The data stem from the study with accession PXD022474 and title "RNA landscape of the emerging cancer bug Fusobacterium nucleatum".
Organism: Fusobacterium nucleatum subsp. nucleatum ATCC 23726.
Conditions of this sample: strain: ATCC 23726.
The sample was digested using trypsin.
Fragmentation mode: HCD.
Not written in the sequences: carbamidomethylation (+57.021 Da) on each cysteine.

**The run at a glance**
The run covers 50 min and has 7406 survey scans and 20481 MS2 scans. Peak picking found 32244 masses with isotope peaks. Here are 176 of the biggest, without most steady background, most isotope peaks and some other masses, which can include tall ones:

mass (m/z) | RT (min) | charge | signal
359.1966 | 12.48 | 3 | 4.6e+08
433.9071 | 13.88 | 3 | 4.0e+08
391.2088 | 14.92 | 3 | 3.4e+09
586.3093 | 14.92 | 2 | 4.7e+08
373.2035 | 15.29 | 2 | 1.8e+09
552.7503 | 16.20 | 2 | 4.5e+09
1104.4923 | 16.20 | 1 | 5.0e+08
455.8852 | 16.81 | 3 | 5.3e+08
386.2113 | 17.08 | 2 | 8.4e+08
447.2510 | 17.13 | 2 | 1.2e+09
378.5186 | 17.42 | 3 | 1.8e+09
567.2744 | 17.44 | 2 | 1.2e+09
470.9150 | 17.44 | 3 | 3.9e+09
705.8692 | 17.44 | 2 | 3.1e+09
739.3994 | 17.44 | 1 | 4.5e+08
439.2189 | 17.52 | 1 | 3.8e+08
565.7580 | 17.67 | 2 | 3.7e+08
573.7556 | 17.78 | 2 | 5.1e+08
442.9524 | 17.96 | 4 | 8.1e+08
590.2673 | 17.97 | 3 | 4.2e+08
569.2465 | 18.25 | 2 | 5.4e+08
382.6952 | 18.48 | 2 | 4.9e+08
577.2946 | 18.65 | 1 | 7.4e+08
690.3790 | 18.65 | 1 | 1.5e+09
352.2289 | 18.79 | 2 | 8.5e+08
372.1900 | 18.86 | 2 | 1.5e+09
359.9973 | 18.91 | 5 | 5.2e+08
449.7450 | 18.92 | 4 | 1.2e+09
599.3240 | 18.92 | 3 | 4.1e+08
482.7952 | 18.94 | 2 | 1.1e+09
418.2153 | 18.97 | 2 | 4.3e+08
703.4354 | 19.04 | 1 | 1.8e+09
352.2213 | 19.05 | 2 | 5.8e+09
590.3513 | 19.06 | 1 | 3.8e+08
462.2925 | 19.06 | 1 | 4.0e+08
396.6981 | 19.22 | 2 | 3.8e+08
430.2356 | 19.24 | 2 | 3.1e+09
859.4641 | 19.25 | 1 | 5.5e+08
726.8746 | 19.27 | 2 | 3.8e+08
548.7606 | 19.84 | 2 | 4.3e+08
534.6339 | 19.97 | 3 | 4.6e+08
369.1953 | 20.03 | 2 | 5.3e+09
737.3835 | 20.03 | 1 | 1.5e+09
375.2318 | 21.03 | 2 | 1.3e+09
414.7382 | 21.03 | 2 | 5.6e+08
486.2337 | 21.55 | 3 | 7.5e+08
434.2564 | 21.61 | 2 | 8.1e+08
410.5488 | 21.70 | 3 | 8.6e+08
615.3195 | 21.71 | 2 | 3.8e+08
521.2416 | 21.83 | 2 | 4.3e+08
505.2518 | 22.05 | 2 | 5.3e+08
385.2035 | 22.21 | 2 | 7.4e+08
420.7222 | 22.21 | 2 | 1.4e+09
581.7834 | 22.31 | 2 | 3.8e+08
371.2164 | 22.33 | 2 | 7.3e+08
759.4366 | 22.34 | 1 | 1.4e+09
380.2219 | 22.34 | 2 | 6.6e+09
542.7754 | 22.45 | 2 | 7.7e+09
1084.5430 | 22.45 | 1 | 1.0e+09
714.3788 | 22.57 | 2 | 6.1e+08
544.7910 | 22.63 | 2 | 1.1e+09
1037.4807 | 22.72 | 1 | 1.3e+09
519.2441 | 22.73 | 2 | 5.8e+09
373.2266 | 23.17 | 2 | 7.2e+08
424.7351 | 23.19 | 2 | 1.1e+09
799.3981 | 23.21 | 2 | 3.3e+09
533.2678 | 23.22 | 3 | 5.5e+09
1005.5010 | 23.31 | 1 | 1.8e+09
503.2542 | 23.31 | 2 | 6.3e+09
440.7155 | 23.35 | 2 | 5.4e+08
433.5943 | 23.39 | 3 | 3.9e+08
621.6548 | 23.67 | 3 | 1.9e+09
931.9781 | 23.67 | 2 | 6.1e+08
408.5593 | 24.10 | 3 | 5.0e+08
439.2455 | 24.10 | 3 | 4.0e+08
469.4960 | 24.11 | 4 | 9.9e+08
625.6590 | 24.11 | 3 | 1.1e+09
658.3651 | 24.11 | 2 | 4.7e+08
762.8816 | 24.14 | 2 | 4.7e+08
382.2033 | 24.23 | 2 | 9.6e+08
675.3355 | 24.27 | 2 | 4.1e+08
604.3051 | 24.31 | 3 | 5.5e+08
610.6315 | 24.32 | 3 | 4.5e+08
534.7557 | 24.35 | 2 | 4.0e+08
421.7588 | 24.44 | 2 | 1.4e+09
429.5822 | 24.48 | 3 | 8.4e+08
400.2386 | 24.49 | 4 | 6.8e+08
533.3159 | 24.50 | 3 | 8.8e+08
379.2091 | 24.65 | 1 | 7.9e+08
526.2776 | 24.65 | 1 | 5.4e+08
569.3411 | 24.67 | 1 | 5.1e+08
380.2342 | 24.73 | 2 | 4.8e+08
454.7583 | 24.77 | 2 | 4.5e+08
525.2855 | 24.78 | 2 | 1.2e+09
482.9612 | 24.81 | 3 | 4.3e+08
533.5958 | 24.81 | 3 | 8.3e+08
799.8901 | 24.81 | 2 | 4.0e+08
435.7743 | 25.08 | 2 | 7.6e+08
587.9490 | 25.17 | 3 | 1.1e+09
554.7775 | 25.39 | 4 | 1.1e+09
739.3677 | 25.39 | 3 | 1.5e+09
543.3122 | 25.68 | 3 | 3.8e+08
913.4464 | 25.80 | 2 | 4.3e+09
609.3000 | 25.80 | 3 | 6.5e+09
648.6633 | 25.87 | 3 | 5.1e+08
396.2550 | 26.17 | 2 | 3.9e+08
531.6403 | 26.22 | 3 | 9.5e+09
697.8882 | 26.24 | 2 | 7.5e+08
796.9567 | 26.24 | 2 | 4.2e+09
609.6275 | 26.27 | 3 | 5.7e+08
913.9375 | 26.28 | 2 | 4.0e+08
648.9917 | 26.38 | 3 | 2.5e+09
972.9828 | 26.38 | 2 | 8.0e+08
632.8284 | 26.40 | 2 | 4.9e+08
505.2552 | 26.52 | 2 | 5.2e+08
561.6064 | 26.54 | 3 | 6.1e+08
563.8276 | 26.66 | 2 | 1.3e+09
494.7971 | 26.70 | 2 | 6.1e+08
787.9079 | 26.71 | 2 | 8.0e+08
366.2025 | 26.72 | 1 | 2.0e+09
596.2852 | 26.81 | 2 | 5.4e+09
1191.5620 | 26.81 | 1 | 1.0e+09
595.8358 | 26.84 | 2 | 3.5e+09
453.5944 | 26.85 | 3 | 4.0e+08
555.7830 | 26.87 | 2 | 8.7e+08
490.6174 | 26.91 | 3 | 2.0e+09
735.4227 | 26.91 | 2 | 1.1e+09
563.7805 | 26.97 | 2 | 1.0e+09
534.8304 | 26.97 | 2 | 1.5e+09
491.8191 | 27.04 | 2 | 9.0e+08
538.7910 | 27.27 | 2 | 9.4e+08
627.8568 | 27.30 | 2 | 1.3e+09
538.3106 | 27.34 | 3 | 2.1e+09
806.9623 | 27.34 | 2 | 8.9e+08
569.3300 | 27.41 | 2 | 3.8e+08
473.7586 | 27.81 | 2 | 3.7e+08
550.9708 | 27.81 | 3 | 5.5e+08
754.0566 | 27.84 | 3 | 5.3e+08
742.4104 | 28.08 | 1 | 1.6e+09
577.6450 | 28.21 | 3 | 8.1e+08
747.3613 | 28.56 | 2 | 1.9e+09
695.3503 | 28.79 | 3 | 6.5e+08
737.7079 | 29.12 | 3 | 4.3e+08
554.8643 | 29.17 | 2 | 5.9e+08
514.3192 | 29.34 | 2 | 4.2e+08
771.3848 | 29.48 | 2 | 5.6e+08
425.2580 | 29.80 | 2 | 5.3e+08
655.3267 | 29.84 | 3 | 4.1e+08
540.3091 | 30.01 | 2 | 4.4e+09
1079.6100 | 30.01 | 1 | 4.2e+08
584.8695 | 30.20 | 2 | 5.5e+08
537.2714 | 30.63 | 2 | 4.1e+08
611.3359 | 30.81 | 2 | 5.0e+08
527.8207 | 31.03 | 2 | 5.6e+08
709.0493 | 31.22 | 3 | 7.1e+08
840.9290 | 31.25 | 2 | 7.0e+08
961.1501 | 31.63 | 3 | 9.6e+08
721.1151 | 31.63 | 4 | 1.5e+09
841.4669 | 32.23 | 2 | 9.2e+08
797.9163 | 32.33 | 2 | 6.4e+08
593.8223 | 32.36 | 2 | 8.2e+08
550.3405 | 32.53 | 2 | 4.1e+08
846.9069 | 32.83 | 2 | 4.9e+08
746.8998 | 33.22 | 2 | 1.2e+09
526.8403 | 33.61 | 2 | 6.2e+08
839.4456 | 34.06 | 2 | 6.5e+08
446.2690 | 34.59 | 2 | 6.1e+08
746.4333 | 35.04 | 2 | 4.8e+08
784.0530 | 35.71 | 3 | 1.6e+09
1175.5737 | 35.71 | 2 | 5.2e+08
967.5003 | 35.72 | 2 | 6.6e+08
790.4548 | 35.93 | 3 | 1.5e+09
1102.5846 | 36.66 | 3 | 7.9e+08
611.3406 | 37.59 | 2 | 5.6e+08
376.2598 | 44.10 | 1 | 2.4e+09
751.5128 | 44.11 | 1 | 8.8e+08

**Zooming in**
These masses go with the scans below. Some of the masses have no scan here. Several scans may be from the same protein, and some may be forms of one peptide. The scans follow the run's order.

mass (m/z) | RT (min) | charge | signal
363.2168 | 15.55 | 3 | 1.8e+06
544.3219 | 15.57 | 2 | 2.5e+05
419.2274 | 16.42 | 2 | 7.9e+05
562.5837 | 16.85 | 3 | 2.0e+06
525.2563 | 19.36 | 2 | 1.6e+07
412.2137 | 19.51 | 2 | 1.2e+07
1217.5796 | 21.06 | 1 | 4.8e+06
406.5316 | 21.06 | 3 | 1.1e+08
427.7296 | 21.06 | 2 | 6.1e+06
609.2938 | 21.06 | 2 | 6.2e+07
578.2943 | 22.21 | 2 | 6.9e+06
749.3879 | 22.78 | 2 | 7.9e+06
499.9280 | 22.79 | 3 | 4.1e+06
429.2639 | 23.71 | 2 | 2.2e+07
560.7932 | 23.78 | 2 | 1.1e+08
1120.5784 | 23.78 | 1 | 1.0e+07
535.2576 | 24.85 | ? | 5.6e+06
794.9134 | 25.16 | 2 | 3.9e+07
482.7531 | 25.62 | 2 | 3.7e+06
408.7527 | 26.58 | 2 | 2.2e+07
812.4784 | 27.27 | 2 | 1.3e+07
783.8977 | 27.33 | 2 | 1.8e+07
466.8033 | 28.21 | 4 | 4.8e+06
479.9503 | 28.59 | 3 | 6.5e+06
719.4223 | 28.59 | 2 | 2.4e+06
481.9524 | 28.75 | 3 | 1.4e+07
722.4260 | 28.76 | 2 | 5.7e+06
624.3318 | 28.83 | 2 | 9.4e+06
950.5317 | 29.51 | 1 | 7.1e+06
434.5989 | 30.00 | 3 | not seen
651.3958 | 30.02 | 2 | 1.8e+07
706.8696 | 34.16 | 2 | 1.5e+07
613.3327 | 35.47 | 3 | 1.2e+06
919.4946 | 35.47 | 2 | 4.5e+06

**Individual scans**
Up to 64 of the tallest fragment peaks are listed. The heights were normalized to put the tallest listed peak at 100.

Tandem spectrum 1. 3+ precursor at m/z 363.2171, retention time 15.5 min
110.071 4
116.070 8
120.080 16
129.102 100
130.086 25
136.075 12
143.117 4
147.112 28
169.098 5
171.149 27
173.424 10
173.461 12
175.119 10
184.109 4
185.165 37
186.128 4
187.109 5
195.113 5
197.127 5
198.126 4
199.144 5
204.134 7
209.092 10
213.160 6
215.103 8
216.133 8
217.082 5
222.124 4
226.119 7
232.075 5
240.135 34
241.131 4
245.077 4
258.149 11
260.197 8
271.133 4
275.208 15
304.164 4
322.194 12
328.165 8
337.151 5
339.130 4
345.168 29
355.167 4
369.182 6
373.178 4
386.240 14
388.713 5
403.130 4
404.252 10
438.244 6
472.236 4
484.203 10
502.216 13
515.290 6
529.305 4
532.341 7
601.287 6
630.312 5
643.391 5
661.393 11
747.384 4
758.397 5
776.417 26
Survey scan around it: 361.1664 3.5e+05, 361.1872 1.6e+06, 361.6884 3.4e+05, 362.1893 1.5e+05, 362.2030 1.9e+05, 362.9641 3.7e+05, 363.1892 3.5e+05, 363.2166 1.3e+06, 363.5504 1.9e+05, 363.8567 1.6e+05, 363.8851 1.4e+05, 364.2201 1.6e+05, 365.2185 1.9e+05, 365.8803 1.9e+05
Fragment ions: y1 +K (147.112), y2 +K (275.208), y3 +E (404.252), y4 +K (532.341), y5 +E (661.393), y6 +D (776.417), y6^2+ (388.713), y7^2+ +V (438.244), b2 +LV (213.160), y1-H2O (129.102), y1-NH3 (130.086), y3-H2O (386.240), y5-H2O^2+ (322.194), y6-H2O (758.397), a2 (185.165), internal DEKE (502.216)
Best candidate: LVVDEKEKK [very high]
From: CinA-like protein (FN1929, Q8RHR9)

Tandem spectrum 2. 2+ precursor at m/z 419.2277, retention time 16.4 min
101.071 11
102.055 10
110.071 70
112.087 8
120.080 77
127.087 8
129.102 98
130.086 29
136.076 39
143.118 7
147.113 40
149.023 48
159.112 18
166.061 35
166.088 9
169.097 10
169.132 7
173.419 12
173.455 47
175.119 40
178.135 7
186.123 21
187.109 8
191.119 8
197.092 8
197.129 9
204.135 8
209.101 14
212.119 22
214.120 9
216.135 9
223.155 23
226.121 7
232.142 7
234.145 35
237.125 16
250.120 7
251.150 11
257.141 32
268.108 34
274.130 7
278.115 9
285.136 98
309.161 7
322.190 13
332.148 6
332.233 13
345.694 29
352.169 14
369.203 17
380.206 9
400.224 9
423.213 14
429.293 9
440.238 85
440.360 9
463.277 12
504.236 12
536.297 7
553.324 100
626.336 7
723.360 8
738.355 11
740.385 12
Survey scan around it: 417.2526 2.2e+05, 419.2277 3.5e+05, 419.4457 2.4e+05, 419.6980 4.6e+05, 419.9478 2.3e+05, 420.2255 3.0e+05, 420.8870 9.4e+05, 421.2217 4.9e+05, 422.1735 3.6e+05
Fragment ions: y1 +R (175.119), y2 +G (232.142), y3 +H (369.203), y4 +A (440.238), y5 +I (553.324), y6^2+ +H (345.694), b2 +FH (285.136), y4-NH3 (423.213), y5-NH3 (536.297), b3-H2O (380.206), a2 (257.141), internal HI-CO (223.155), internal HI (251.150), internal HIA (322.190), immonium H (110.071), immonium R-NH3 (112.087), immonium F (120.080)
Best candidate: FHIAHGR [very high]
From: Alcohol dehydrogenase, iron-dependent (adh, D5REA9)

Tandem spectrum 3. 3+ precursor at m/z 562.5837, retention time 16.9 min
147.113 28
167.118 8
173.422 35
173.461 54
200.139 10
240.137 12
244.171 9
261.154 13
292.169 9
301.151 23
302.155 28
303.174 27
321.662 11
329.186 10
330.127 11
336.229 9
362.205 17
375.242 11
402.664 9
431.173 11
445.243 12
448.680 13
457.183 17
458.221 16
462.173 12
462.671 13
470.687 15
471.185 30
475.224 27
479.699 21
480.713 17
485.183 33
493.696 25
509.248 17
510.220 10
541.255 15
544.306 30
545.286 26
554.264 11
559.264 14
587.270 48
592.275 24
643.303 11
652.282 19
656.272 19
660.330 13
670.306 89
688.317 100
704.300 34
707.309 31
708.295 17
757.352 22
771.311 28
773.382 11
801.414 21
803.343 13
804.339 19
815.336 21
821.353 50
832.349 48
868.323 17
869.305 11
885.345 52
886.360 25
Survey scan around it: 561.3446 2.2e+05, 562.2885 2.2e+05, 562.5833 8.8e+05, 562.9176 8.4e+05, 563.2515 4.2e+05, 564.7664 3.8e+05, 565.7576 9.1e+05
Fragment ions: y1 +K (147.113), y2 +N (261.154), y3 +T (362.205), y4 +M[Oxidation] (509.248), y5 +M[Oxidation] (656.272), y6 +D (771.311), y7 +N (885.345), b3 +KEA (329.186), b4 +E (458.221), b5 +E (587.270), b6 +T (688.317), b7 +L (801.414), y4-CH4SO (445.243), y5-CH4SO (592.275), y6-CH4SO (707.309), y7-CH4SO (821.353), y7-NH3 (868.323), b2-H2O (240.137), b6-H2O (670.306), b12-H2O^2+ (704.300), precursor-CH4SO^3+ (541.255)
Best candidate: KEAEETLNDM[Oxidation]M[Oxidation]TNK [very high]
From: Phosphoribosylamine--glycine ligase (purD, Q8REV7)

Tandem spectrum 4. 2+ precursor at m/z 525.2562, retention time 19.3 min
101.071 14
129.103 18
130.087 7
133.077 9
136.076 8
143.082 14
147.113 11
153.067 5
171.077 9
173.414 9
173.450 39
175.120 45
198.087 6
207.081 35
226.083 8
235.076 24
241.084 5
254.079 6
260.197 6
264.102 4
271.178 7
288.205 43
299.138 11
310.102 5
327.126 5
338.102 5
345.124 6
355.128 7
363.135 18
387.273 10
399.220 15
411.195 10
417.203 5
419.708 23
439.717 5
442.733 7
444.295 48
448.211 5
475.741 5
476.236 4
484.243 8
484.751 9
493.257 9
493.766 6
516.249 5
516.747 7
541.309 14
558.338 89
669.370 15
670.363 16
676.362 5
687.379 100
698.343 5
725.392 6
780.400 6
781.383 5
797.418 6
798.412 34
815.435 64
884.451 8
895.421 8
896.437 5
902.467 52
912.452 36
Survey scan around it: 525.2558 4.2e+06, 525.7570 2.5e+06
Fragment ions: y1 +R (175.120), y2 +L (288.205), y3 +V (387.273), y4 +G (444.295), y5 +N (558.338), y6 +E (687.379), y7 +Q (815.435), y8 +S (902.467), b2 +M[Oxidation]S (235.076), b3 +Q (363.135), y2-NH3 (271.178), y5-NH3 (541.309), y6-H2O (669.370), y7-NH3 (798.412), y7-H2O^2+ (399.220), y8-H2O^2+ (442.733), b2-CH4SO (171.077), b3-CH4SO (299.138), b3-H2O (345.124), a2 (207.081), precursor-CH4SO^2+ (493.257), precursor-H2O^2+ (516.249), precursor-NH3^2+ (516.747), immonium Q (101.071)
Best candidate: M[Oxidation]SQENGVLR [very high]
From: Ribosome-binding ATPase YchF (ychF, D5RB30)

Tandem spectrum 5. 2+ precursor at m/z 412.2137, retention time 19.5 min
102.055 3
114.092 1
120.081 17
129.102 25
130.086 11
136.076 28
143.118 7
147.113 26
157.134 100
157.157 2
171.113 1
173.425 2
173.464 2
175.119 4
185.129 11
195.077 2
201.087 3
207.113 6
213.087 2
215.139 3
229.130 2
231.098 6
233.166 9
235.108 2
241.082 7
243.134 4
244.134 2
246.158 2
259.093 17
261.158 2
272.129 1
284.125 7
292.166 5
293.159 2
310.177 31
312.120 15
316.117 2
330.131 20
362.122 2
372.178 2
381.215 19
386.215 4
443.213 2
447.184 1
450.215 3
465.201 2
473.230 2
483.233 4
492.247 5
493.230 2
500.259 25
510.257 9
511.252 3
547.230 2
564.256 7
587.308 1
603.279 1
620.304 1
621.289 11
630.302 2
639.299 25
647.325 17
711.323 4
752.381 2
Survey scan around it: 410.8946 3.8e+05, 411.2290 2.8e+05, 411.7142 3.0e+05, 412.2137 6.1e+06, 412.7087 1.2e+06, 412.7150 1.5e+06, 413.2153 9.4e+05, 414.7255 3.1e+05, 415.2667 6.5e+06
Fragment ions: y1 +K (147.113), y2 +Y (310.177), y3 +A (381.215), y4 +E (510.257), y5 +E (639.299), y6 +I (752.381), b2 +AI (185.129), b4 +EE (443.213), y1-H2O (129.102), y1-NH3 (130.086), y2-H2O (292.166), y4-H2O (492.247), y4-NH3 (493.230), y5-H2O (621.289), a2 (157.134), internal EA (201.087), internal AY-CO (207.113), internal IE-CO (215.139), internal EE-CO (231.098), internal AY (235.108), internal EE-H2O (241.082), internal IE (243.134), internal EE (259.093), internal EEA-H2O (312.120), internal EEA (330.131), internal IEE (372.178), immonium E (102.055), immonium Y (136.076)
Best candidate: AIEEAYK [very high]
From: Phosphoribosylamine--glycine ligase (purD, Q8REV7)

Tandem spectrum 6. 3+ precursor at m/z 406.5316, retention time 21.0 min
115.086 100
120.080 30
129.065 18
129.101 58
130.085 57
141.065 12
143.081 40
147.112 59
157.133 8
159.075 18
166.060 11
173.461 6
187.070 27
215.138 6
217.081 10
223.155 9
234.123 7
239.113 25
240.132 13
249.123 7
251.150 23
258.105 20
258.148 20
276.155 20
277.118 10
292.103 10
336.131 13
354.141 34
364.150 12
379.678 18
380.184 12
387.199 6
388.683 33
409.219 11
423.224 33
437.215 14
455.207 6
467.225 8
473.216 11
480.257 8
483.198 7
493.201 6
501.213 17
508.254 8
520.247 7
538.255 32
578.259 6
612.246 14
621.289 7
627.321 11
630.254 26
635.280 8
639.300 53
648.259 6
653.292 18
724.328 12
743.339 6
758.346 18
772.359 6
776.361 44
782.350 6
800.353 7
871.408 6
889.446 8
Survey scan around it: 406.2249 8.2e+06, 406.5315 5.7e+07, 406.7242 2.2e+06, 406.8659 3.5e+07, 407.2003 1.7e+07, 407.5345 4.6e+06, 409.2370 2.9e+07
Fragment ions: y1 +K (147.112), y2 +E (276.155), y3 +F (423.224), y4 +D (538.255), y5 +T (639.300), y6 +H (776.361), y6^2+ (388.683), y7 +I (889.446), b2 +AA (143.081), y1-H2O (129.101), y1-NH3 (130.085), y2-H2O (258.148), y4-H2O (520.247), y5-H2O (621.289), y6-H2O (758.346), y6-H2O^2+ (379.678), a2 (115.086), internal AG (129.065), internal GE-CO (159.075), internal GE (187.070), internal TD (217.081), internal IH-CO (223.155), internal HT (239.113), internal FE-CO (249.123), internal IH (251.150), internal FE (277.118), internal HTD-H2O (336.131), internal HTD (354.141), internal TDF (364.150), internal GEIH (437.215), internal IHTD (467.225), internal HTDF (501.213), immonium F (120.080)
Best candidate: AAGEIHTDFEK [very high]
From: Ribosome-binding ATPase YchF (ychF, D5RB30)

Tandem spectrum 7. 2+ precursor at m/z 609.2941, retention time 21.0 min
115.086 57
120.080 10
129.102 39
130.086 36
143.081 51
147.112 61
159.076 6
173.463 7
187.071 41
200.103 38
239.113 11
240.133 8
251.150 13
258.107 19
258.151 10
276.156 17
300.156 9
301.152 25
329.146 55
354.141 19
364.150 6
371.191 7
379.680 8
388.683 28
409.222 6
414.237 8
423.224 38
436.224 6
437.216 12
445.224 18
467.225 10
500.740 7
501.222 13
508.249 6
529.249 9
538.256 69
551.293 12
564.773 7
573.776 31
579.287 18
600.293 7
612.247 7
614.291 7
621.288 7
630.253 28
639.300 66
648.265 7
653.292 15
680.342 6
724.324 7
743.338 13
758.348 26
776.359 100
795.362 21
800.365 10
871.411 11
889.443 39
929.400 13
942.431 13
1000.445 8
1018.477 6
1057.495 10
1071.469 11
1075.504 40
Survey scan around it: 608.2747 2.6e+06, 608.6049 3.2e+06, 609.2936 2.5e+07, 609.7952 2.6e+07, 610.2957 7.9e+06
The same neutral mass as scan 6, at another charge and at about the same time. Shared peaks include scan 6's y1, y2, y3, y4, y5, y6, y6^2+ and y7.
Fragment ions: y1 +K (147.112), y2 +E (276.156), y3 +F (423.224), y4 +D (538.256), y5 +T (639.300), y6 +H (776.359), y6^2+ (388.683), y7 +I (889.443), y7^2+ (445.224), y8 +E (1018.477), y9 +G (1075.504), y10^2+ +A (573.776), b2 +AA (143.081), b3 +G (200.103), b4 +E (329.146), b6 +IH (579.287), b7 +T (680.342), b8 +D (795.362), b9 +F (942.431), b10 +E (1071.469), y1-H2O (129.102), y1-NH3 (130.086), y5-H2O (621.288), y6-H2O (758.348), y6-H2O^2+ (379.680), y7-H2O^2+ (436.224), y8-H2O^2+ (500.740), y9-H2O (1057.495), y9-H2O^2+ (529.249), y10-H2O^2+ (564.773), a2 (115.086), a4 (301.152), a6 (551.293), precursor-H2O^2+ (600.293), internal GE-CO (159.076), internal GE (187.071), internal HT (239.113), internal IH (251.150), internal AGE (258.107), internal GEI (300.156), internal HTD (354.141), internal TDF (364.150), internal AGEI (371.191), internal GEIH (437.216), internal IHTD (467.225), immonium F (120.080)
Best candidate: AAGEIHTDFEK [very high]
From: Ribosome-binding ATPase YchF (ychF, D5RB30)

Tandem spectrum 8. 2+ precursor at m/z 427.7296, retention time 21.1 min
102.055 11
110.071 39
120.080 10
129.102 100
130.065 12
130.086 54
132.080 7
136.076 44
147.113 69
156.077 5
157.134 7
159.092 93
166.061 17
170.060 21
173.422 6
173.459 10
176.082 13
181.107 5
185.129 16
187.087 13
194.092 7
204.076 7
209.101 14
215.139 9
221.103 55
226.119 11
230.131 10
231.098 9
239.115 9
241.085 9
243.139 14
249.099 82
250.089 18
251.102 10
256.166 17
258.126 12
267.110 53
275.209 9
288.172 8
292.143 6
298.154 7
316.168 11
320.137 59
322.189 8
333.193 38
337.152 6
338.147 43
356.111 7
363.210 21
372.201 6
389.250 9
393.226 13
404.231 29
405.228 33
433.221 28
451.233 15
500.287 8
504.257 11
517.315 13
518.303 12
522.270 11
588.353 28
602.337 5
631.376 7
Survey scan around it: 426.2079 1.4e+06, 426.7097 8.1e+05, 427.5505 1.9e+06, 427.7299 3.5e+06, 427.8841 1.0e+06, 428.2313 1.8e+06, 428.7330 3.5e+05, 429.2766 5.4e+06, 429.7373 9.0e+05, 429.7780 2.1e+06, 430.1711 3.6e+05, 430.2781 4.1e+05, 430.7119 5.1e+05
Fragment ions: y1 +K (147.113), y2 +W (333.193), y3 +A (404.231), y4 +I (517.315), y5 +A (588.353), y6^2+ +H (363.210), b2 +EH (267.110), b3 +A (338.147), b4 +I (451.233), b4^2+ (226.119), b5 +A (522.270), y1-H2O (129.102), y1-NH3 (130.086), y2-NH3 (316.168), y4-NH3 (500.287), b2-H2O (249.099), b3-H2O (320.137), b4-H2O (433.221), b5-H2O (504.257), a1 (102.055), a2 (239.115), internal AI-CO (157.134), internal AI (185.129), internal AW-CO (230.131), internal AIA (256.166), internal AW (258.126), internal HAI (322.189), internal HAIA (393.226), immonium H (110.071), immonium W (159.092)
Best candidate: EHAIAWK [low]; alternatively EHALAWK [low]
Mass alone cannot separate the I and L versions.
From: Phosphoribosylamine--glycine ligase (purD, Q8REV7)

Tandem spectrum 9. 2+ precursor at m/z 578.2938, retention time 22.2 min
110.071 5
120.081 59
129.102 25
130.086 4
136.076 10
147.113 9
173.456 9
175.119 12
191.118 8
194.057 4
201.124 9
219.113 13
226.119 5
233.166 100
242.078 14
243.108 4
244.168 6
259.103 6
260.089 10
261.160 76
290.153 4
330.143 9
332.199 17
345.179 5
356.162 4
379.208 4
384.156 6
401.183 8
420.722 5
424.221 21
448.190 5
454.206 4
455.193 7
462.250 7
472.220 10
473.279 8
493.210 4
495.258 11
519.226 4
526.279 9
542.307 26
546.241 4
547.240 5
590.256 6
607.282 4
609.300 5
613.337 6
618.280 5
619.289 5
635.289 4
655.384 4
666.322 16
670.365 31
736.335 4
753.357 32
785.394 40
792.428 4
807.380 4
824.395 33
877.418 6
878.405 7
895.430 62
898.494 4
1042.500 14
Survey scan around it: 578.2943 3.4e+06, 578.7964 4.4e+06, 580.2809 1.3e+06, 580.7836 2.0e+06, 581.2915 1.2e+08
Fragment ions: y1 +K (147.113), y3 +YN (424.221), y4 +A (495.258), y5 +N (609.300), y6 +G (666.322), y7 +S (753.357), y8 +A (824.395), y10 +FA (1042.500), b2 +IF (261.160), b3 +A (332.199), b9 (895.430), y1-H2O (129.102), y1-NH3 (130.086), y7-NH3 (736.335), b9-H2O (877.418), b9-NH3 (878.405), a2 (233.166), internal FA-CO (191.118), internal FA (219.113), internal GNA (243.108), internal SGN (259.103), internal FAA (290.153), internal ASGN (330.143), immonium F (120.081), immonium Y (136.076)
Best candidate: IFAASGNAYNK [very high]
From: Phosphoribosylamine--glycine ligase (purD, Q8REV7)

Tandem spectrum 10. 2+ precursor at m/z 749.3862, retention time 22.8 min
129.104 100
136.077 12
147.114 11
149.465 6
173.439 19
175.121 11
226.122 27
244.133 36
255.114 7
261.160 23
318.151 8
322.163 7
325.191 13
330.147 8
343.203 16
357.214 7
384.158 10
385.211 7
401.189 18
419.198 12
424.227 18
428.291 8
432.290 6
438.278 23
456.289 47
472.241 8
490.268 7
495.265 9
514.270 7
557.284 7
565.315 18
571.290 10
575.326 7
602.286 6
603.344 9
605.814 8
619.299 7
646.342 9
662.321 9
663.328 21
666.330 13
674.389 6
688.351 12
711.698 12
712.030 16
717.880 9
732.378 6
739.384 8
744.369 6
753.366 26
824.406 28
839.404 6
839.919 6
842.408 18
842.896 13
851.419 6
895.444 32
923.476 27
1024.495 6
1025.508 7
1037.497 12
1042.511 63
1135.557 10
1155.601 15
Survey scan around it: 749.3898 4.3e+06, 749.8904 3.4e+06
Relative to scan 9, the neutral mass is about 342.18 Da heavier. Shared peaks include that scan's y1, y3, y4, y6, y7, y8 and y10.
Fragment ions: y1 +K (147.114), y2 +N (261.160), y3 +Y (424.227), y4 +A (495.265), y6 +GN (666.330), y7 +S (753.366), y8 +A (824.406), y9 +A (895.444), y10 +F (1042.511), y11 +I (1155.601), b3 +VDK (343.203), b4 +I (456.289), y1-H2O (129.104), y2-NH3 (244.133), y10-H2O (1024.495), b3-H2O (325.191), b4-H2O (438.278), a4 (428.291), internal ASGN (330.147), immonium Y (136.077)
Best candidate: VDKIFAASGNAYNK [very high]
From: Phosphoribosylamine--glycine ligase (purD, Q8REV7)

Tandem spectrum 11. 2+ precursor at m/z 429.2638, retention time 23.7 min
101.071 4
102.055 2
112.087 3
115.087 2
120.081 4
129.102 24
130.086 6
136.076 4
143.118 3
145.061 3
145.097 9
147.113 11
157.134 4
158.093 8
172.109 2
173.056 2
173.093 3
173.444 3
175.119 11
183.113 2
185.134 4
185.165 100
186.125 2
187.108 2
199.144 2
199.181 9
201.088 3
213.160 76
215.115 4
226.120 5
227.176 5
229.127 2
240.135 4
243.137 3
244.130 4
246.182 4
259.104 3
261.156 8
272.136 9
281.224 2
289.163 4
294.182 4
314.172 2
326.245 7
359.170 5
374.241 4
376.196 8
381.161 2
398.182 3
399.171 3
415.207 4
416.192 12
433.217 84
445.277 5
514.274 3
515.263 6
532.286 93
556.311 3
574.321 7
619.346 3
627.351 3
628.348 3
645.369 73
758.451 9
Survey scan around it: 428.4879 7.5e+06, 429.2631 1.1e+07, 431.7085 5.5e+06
Fragment ions: y1 +R (175.119), y3 +GG (289.163), y4 +S (376.196), y5 +G (433.217), y6 +V (532.286), y7 +I (645.369), y8 +L (758.451), b2 +VL (213.160), b3 +I (326.245), y1-NH3 (158.093), y2-NH3 (215.115), y3-NH3 (272.136), y4-NH3 (359.170), y5-H2O (415.207), y5-NH3 (416.192), y6-H2O (514.274), y6-NH3 (515.263), y7-NH3 (628.348), a2 (185.165), internal GS (145.061), internal LI-CO (199.181), internal VGS-H2O (226.120), internal LI (227.176), internal VGS (244.130), internal GSGG (259.104), immonium R-NH3 (112.087)
Best candidate: VLIVGSGGR [very high]
From: Phosphoribosylamine--glycine ligase (purD, Q8REV7)

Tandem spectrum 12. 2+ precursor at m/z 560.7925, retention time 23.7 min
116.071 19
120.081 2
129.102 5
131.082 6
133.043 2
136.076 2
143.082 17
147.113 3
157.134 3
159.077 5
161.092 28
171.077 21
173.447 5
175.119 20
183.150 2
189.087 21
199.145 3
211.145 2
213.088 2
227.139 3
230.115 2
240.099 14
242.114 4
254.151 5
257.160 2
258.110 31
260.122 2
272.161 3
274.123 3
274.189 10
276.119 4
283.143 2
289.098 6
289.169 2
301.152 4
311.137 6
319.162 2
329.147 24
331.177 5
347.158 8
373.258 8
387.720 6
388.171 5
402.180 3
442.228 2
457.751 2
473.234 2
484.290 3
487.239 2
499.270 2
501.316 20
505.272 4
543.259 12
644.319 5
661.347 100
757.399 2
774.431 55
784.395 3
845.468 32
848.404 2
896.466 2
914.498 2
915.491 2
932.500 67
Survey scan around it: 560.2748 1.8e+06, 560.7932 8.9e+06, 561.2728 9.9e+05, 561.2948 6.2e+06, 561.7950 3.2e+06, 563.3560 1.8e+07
Fragment ions: y1 +R (175.119), y2 +V (274.189), y3 +V (373.258), y4 +Q (501.316), y5 +C (661.347), y5^2+ (331.177), y6 +I (774.431), y6^2+ (387.720), y7 +A (845.468), y8 +S (932.500), b2 +ST (189.087), b3 +S (276.119), b4 +A (347.158), y2-NH3 (257.160), y4-NH3 (484.290), y5-NH3 (644.319), y6-NH3 (757.399), y8-H2O (914.498), y8-H2O^2+ (457.751), b2-H2O (171.077), b3-H2O (258.110), b4-H2O (329.147), b5-H2O (442.228), a2 (161.092), a4 (319.162), internal SA-CO (131.082), internal SA (159.077), internal VV (199.145), internal TSA-H2O (242.114), internal SAI-H2O (254.151), internal TSA (260.122), internal SAI (272.161), internal IC (274.123), internal CQ (289.098), internal ICQ (402.180), immonium C(cam) (133.043)
Best candidate: STSAICQVVR [very high]
From: Ribosome-binding ATPase YchF (ychF, D5RB30)

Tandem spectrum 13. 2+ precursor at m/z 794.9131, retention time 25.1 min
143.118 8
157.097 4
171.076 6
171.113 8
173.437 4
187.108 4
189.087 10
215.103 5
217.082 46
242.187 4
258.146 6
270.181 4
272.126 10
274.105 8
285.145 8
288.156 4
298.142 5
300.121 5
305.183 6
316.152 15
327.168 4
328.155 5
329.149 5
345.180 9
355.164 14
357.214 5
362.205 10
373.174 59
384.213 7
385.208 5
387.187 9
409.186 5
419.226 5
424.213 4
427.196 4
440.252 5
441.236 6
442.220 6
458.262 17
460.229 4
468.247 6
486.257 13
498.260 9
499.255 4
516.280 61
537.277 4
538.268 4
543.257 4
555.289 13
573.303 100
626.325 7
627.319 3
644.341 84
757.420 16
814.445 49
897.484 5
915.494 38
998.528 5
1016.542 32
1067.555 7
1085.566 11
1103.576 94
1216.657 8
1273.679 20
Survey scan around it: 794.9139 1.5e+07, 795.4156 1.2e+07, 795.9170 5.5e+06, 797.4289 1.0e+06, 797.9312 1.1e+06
Fragment ions: y3 +GTK (305.183), y4 +G (362.205), y5 +G (419.226), y6 +P (516.280), y7 +G (573.303), y8 +A (644.341), y9 +I (757.420), y10 +G (814.445), y11 +T (915.494), y13 +ST (1103.576), y14 +I (1216.657), y15 +G (1273.679), b2 +TD (217.082), b3 +V (316.152), b4 +G (373.174), b5 +I (486.257), b11 (1016.542), y4-NH3 (345.180), y6-NH3 (499.255), y7-H2O (555.289), y8-H2O (626.325), y8-NH3 (627.319), y11-H2O (897.484), y13-H2O (1085.566), b3-H2O (298.142), b4-H2O (355.164), b5-H2O (468.247), b11-H2O (998.528), a2 (189.087), a3 (288.156), a5 (458.262), internal GI-CO (143.118), internal VG (157.097), internal GI (171.113), internal DV-CO (187.108), internal DV (215.103), internal GIS (258.146), internal VGI (270.181), internal DVG (272.126), internal VGIS (357.214), internal DVGI (385.208)
Best candidate: TDVGISTTGIAGPGGGTK [very high]
From: a variant or close relative of CinA-like protein (FN1929, Q8RHR9)

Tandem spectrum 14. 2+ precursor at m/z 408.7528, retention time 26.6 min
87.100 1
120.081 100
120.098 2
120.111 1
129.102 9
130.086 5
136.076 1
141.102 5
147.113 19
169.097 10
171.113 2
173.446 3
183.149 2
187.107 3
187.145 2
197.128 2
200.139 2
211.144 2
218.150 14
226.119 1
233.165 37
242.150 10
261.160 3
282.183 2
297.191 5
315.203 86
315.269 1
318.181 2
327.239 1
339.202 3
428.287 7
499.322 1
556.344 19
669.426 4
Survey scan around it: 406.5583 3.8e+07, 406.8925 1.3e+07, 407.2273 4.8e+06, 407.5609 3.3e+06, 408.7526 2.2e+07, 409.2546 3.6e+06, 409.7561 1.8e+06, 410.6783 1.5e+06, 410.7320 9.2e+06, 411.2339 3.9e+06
Fragment ions: y1 +K (147.113), y2 +A (218.150), y3 +P (315.203), y4 +L (428.287), y5 +A (499.322), y6 +G (556.344), y7 +L (669.426), b2 +FL (261.160), b3 +G (318.181), y1-H2O (129.102), y1-NH3 (130.086), y2-H2O (200.139), y3-H2O (297.191), a2 (233.165), internal PA-CO (141.102), internal PA (169.097), internal LG (171.113), internal LP-CO (183.149), internal LP (211.144), internal LGA (242.150), internal ALP (282.183), internal GALP (339.202), immonium F (120.081)
Best candidate: FLGALPAK [very high]
From: Alcohol dehydrogenase, iron-dependent (adh, D5REA9)

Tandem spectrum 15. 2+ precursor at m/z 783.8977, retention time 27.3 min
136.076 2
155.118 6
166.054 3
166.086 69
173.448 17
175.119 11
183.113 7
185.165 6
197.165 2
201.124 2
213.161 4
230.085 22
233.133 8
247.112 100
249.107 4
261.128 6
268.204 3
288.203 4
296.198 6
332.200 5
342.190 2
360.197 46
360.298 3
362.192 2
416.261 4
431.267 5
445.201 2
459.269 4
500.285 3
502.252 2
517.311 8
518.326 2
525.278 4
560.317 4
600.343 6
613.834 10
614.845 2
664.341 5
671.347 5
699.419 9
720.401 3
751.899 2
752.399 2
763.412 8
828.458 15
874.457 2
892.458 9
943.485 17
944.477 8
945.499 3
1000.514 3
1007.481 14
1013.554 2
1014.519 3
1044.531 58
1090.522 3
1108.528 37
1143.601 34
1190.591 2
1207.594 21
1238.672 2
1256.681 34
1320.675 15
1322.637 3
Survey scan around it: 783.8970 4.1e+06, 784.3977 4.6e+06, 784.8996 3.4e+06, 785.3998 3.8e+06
Fragment ions: y1 +R (175.119), y2 +L (288.203), y3 +Q (416.261), y4 +T (517.311), y5 +M[Oxidation] (664.341), y6 +V (763.412), y7 +E (892.458), y8 +D (1007.481), y9 +T (1108.528), y10 +V (1207.594), y11 +I (1320.675), b2 +VM[Oxidation] (247.112), b3 +I (360.197), b4 +V (459.269), b5 +T (560.317), y4-NH3 (500.285), y5-CH4SO (600.343), y6-CH4SO (699.419), y7-CH4SO (828.458), y7-H2O (874.457), y8-CH4SO (943.485), y9-CH4SO (1044.531), y9-H2O (1090.522), y10-CH4SO (1143.601), y10-NH3 (1190.591), y11-CH4SO (1256.681), b2-CH4SO (183.113), b3-CH4SO (296.198), b3-H2O (342.190), a3 (332.200), a4 (431.267), precursor-CH4SO^2+ (751.899), internal IV-CO (185.165), internal VT (201.124), internal IV (213.161), internal M[Oxidation]I-CO (233.133), internal M[Oxidation]I (261.128), precursor-CH4SO^2+ isotope (752.399)
Best candidate: VM[Oxidation]IVTDEVM[Oxidation]TQLR [very high]
From: Alcohol dehydrogenase, iron-dependent (adh, D5REA9)

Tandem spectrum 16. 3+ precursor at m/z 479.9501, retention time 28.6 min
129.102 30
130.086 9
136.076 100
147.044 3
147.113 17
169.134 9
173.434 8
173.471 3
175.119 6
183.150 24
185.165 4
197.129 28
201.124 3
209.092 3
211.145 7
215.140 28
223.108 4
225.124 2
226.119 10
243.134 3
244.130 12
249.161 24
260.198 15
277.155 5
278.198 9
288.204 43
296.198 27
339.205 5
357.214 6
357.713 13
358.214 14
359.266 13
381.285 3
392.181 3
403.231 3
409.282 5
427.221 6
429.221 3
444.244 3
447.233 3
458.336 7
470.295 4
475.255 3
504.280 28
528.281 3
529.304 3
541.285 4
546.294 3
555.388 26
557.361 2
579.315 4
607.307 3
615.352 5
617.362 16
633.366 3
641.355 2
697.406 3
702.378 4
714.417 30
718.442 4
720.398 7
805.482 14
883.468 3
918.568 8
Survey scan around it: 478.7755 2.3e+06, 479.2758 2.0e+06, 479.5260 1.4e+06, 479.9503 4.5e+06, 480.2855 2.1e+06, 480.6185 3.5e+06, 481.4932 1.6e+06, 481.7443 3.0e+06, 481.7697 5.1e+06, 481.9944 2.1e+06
Fragment ions: y1 +K (147.113), y2 +I (260.198), y3 +V (359.266), y4 +V (458.336), y5 +P (555.388), y5^2+ (278.198), y6 +Y (718.442), y7 +S (805.482), y8 +I (918.568), b2 +YL (277.155), b3 +D (392.181), b5 +KI (633.366), b6 +S (720.398), b7 +Y (883.468), y1-H2O (129.102), y1-NH3 (130.086), b5-H2O (615.352), b6-H2O (702.378), a2 (249.161), internal PVV (296.198), internal LDK (357.214), internal PVVI (409.282), internal DKIS (444.244), immonium Y (136.076)
Best candidate: YLDKISYPVVIK [very high]
From: Phosphoribosylamine--glycine ligase (purD, Q8REV7)

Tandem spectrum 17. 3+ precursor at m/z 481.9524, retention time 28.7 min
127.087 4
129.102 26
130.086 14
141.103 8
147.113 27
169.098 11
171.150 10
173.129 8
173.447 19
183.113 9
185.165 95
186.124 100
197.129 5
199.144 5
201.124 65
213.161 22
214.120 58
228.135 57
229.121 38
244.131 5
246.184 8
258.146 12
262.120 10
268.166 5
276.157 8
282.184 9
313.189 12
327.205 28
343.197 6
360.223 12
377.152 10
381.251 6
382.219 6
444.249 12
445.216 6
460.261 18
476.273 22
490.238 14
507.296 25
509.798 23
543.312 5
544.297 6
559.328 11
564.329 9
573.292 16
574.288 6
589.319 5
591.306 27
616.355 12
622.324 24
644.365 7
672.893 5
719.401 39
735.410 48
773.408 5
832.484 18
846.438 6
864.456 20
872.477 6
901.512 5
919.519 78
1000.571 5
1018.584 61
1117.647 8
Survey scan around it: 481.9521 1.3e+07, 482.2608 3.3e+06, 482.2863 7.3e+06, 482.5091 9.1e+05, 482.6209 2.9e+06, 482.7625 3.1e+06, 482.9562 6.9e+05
Fragment ions: y1 +K (147.113), y2 +E (276.157), y4 +SL (476.273), y5 +D (591.306), y6 +K (719.401), y7 +I (832.484), y8 +S (919.519), y8^2+ (460.261), y9 +V (1018.584), y9^2+ (509.798), y10 +V (1117.647), y10^2+ (559.328), y11^2+ +N (616.355), y12^2+ +L (672.893), b2 +VL (213.161), b3 +N (327.205), y1-H2O (129.102), y1-NH3 (130.086), y2-H2O (258.146), y5-H2O (573.292), y8-H2O (901.512), y9-H2O (1000.571), a2 (185.165), internal VV-CO (171.150), internal SI-CO (173.129), internal SI-H2O (183.113), internal NV-CO (186.124), internal VV (199.144), internal SI (201.124), internal NV (214.120), internal LN (228.135), internal KD (244.131), internal NVV (313.189), internal SIKD (444.249)
Best candidate: VLNVVSIKDSLEK [very high]
From: Phosphoribosylamine--glycine ligase (purD, Q8REV7)

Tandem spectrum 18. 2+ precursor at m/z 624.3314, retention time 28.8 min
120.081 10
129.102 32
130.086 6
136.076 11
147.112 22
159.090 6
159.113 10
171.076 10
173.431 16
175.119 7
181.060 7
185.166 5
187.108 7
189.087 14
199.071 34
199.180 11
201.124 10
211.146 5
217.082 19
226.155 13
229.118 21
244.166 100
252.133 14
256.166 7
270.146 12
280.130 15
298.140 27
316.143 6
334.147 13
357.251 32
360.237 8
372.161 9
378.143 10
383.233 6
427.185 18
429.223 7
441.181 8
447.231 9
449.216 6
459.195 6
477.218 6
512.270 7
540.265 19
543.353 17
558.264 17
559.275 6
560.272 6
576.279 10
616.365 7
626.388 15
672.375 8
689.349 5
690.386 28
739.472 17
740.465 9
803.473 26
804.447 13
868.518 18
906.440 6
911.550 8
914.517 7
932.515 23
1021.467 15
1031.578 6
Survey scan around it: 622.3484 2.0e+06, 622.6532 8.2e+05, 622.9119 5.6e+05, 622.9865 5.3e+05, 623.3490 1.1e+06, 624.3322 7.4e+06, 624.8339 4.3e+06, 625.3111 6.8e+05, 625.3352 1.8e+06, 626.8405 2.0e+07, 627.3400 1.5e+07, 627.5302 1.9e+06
Fragment ions: y1 +K (147.112), y2 +P (244.166), y3 +L (357.251), y5 +SV (543.353), y6 +M[Oxidation] (690.386), y7 +L (803.473), y8 +E (932.515), y9 +V (1031.578), b2 +ES (217.082), y1-H2O (129.102), y1-NH3 (130.086), y2-H2O (226.155), y6-CH4SO (626.388), y6-H2O (672.375), y7-CH4SO (739.472), y8-CH4SO (868.518), b2-H2O (199.071), b3-H2O (298.140), b4-H2O (427.185), b5-H2O (540.265), a2 (189.087), internal SV-CO (159.113), internal SV (187.108), internal VE-CO (201.124), internal LP (211.146), internal VE (229.118), internal M[Oxidation]SV (334.147), internal LM[Oxidation]SV (447.231)
Best candidate: ESVELM[Oxidation]SVLPK [very high]
From: Ribosome-binding ATPase YchF (ychF, D5RB30)

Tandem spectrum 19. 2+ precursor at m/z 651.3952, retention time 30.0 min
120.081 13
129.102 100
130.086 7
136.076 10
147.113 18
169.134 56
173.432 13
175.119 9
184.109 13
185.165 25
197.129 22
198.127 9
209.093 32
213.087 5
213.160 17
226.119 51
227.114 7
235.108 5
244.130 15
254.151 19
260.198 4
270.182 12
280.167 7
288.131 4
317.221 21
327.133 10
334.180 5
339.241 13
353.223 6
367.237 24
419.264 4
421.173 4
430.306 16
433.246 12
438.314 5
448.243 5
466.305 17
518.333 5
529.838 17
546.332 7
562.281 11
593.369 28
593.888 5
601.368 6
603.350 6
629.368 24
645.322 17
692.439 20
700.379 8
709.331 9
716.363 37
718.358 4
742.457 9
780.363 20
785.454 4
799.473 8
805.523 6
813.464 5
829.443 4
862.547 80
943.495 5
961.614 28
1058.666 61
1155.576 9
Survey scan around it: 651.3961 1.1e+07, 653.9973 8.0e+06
Fragment ions: y1 +K (147.113), y2 +I (260.198), y3 +G (317.221), y4 +I (430.306), y5 +Y (593.369), y6 +V (692.439), y7 +L (805.523), y8 +G (862.547), y9 +V (961.614), y10 +P (1058.666), y10^2+ (529.838), y11^2+ +K (593.888), b2 +DK (244.130), y1-H2O (129.102), y1-NH3 (130.086), b2-H2O (226.119), internal PVG (254.151), internal VGL (270.182), internal YIG (334.180), internal PVGL (367.237), internal GLVY (433.246), internal PVGLV (466.305), internal PVGLVY (629.368), immonium Y (136.076)
Best candidate: DKPVGLVYIGIK [very high]
From: CinA-like protein (FN1929, Q8RHR9)

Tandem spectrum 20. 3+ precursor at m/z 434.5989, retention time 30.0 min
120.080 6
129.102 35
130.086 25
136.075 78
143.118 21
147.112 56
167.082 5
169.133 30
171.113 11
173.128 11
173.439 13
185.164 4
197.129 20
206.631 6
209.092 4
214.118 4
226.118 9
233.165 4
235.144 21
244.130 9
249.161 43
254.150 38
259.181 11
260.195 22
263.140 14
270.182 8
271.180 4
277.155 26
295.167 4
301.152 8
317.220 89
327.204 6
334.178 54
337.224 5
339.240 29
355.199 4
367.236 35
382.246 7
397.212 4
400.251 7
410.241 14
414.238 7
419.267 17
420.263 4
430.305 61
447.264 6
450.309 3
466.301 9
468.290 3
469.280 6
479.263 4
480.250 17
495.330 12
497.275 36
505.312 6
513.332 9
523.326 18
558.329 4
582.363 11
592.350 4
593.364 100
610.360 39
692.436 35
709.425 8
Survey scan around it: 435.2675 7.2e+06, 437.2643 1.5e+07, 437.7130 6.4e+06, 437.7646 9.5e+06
The same neutral mass as scan 19, in a different charge state and at about the same time. The peaks in common include that scan's b2, y1, y2, y3, y4, y5 and y6.
Fragment ions: y1 +K (147.112), y2 +I (260.195), y3 +G (317.220), y4 +I (430.305), y5 +Y (593.364), y6 +V (692.436), b2 +DK (244.130), b5 +PVG (497.275), b6 +L (610.360), b7 +V (709.425), y1-H2O (129.102), y1-NH3 (130.086), b2-H2O (226.118), b5-H2O (479.263), b5-NH3 (480.250), b6-H2O (592.350), a5 (469.280), a6 (582.363), internal GL-CO (143.118), internal PV-CO (169.133), internal GL (171.113), internal PV (197.129), internal VY-CO (235.144), internal YI-CO (249.161), internal PVG (254.150), internal VY (263.140), internal VGL (270.182), internal YI (277.155), internal YIG (334.178), internal PVGL (367.236), internal KPVG (382.246), internal YIGI (447.264), internal PVGLV (466.301), immonium Y (136.075)
Best candidate: DKPVGLVYIGIK [very high]
From: CinA-like protein (FN1929, Q8RHR9)

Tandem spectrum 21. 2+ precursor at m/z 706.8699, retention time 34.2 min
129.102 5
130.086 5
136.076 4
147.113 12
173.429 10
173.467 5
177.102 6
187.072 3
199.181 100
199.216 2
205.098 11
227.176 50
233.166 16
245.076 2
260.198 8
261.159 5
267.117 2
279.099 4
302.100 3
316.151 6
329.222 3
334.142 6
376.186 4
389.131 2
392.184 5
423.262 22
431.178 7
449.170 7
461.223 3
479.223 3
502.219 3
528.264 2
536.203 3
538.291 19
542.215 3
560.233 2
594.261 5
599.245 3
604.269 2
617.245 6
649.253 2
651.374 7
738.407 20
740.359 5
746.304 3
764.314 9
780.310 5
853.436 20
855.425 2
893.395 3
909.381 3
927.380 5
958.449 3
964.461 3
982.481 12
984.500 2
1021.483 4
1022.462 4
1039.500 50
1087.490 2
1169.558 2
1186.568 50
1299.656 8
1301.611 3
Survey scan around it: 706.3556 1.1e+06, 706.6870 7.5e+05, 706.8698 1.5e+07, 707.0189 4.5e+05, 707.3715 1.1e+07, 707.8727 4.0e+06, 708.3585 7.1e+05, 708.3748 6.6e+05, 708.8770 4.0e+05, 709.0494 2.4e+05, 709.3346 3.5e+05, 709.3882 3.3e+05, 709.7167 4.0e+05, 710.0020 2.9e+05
Fragment ions: y1 +K (147.113), y2 +L (260.198), y3 +Y (423.262), y4 +D (538.291), y5 +L (651.374), y6 +S (738.407), y7 +D (853.436), y8 +E (982.481), y9 +G (1039.500), y10 +F (1186.568), y11 +L (1299.656), b2 +IL (227.176), y1-H2O (129.102), y1-NH3 (130.086), y8-H2O (964.461), y9-H2O (1021.483), a2 (199.181), internal FG-CO (177.102), internal GE (187.072), internal FG (205.098), internal LF-CO (233.166), internal ED (245.076), internal LF (261.159), internal DY (279.099), internal GED (302.100), internal DSL (316.151), internal FGE (334.142), internal GEDS (389.131), internal LDY (392.184), internal DSLD (431.178), internal FGED (449.170), immonium Y (136.076)
Best candidate: ILFGEDSLDYLK [very high]
From: Alcohol dehydrogenase, iron-dependent (adh, D5REA9)

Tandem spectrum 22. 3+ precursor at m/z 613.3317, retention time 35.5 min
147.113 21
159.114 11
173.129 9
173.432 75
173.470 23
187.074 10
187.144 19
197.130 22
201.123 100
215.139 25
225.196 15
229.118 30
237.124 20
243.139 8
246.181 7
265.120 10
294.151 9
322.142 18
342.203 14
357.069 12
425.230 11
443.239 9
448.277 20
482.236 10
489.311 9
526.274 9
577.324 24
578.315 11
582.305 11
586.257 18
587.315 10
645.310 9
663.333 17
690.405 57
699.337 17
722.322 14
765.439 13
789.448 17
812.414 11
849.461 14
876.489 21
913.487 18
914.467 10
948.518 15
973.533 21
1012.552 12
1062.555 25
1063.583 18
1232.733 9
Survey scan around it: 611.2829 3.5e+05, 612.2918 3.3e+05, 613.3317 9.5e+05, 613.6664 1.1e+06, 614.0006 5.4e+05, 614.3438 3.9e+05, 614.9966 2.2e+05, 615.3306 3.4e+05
Fragment ions: y1 +K (147.113), y2 +V (246.181), y4 +TT (448.277), y5 +E (577.324), y6 +L (690.405), y8 +SV (876.489), y10 +GE (1062.555), b2 +DI (229.118), b3 +I (342.203), b6 +TYG (663.333), a2 (201.123), internal TYG (322.142)
Best candidate: DIITYGIGESVLETTVK [very high]
From: CinA-like protein (FN1929, Q8RHR9)

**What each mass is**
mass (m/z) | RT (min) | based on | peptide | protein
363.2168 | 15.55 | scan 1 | LVVDEKEKK | FN1929
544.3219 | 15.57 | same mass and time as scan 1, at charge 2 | LVVDEKEKK | FN1929
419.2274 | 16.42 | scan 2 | FHIAHGR | adh
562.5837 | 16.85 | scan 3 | KEAEETLNDM[Oxidation]M[Oxidation]TNK | purD
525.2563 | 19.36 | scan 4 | M[Oxidation]SQENGVLR | ychF
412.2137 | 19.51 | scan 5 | AIEEAYK | purD
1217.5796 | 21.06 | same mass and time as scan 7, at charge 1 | AAGEIHTDFEK | ychF
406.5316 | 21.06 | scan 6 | AAGEIHTDFEK | ychF
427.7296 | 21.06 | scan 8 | EHAIAWK (I or L uncertain) | purD
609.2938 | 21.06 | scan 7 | AAGEIHTDFEK | ychF
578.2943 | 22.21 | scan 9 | IFAASGNAYNK | purD
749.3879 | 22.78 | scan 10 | VDKIFAASGNAYNK | purD
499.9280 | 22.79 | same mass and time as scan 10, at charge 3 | VDKIFAASGNAYNK | purD
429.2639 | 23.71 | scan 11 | VLIVGSGGR | purD
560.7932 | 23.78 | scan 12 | STSAICQVVR | ychF
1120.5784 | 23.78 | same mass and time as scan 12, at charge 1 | STSAICQVVR | ychF
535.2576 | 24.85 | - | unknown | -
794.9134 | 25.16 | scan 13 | TDVGISTTGIAGPGGGTK | a variant or close relative of FN1929
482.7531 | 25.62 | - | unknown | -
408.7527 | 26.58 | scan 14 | FLGALPAK | adh
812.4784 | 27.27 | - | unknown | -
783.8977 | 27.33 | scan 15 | VM[Oxidation]IVTDEVM[Oxidation]TQLR | adh
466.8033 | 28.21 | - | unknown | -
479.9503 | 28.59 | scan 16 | YLDKISYPVVIK | purD
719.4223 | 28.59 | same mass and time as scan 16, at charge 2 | YLDKISYPVVIK | purD
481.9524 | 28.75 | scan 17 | VLNVVSIKDSLEK | purD
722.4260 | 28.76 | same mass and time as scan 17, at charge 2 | VLNVVSIKDSLEK | purD
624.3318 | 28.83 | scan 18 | ESVELM[Oxidation]SVLPK | ychF
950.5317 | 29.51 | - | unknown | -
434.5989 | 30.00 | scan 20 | DKPVGLVYIGIK | FN1929
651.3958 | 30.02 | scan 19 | DKPVGLVYIGIK | FN1929
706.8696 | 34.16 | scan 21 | ILFGEDSLDYLK | adh
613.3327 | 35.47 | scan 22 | DIITYGIGESVLETTVK | FN1929
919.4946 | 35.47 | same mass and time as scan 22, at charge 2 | DIITYGIGESVLETTVK | FN1929

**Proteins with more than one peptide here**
- Scans 1, 13, 19, 20 and 22: 4 peptides of CinA-like protein (FN1929, Q8RHR9) or of its close relatives.
- Scans 2, 14, 15 and 21: 4 peptides of Alcohol dehydrogenase, iron-dependent (adh, D5REA9). These scans cover residues 10-21, 28-40, 164-171 and 258-264 of its 372 residues.
- Scans 3, 5, 8, 9, 10, 11, 16 and 17: 8 peptides of Phosphoribosylamine--glycine ligase (purD, Q8REV7). These scans cover residues 3-18, 25-38, 132-143, 160-173 and 382-401 of its 426 residues.
- Scans 4, 6, 7, 12 and 18: 4 peptides of Ribosome-binding ATPase YchF (ychF, D5RB30). These scans cover residues 96-105, 157-167, 305-315 and 336-344 of its 364 residues.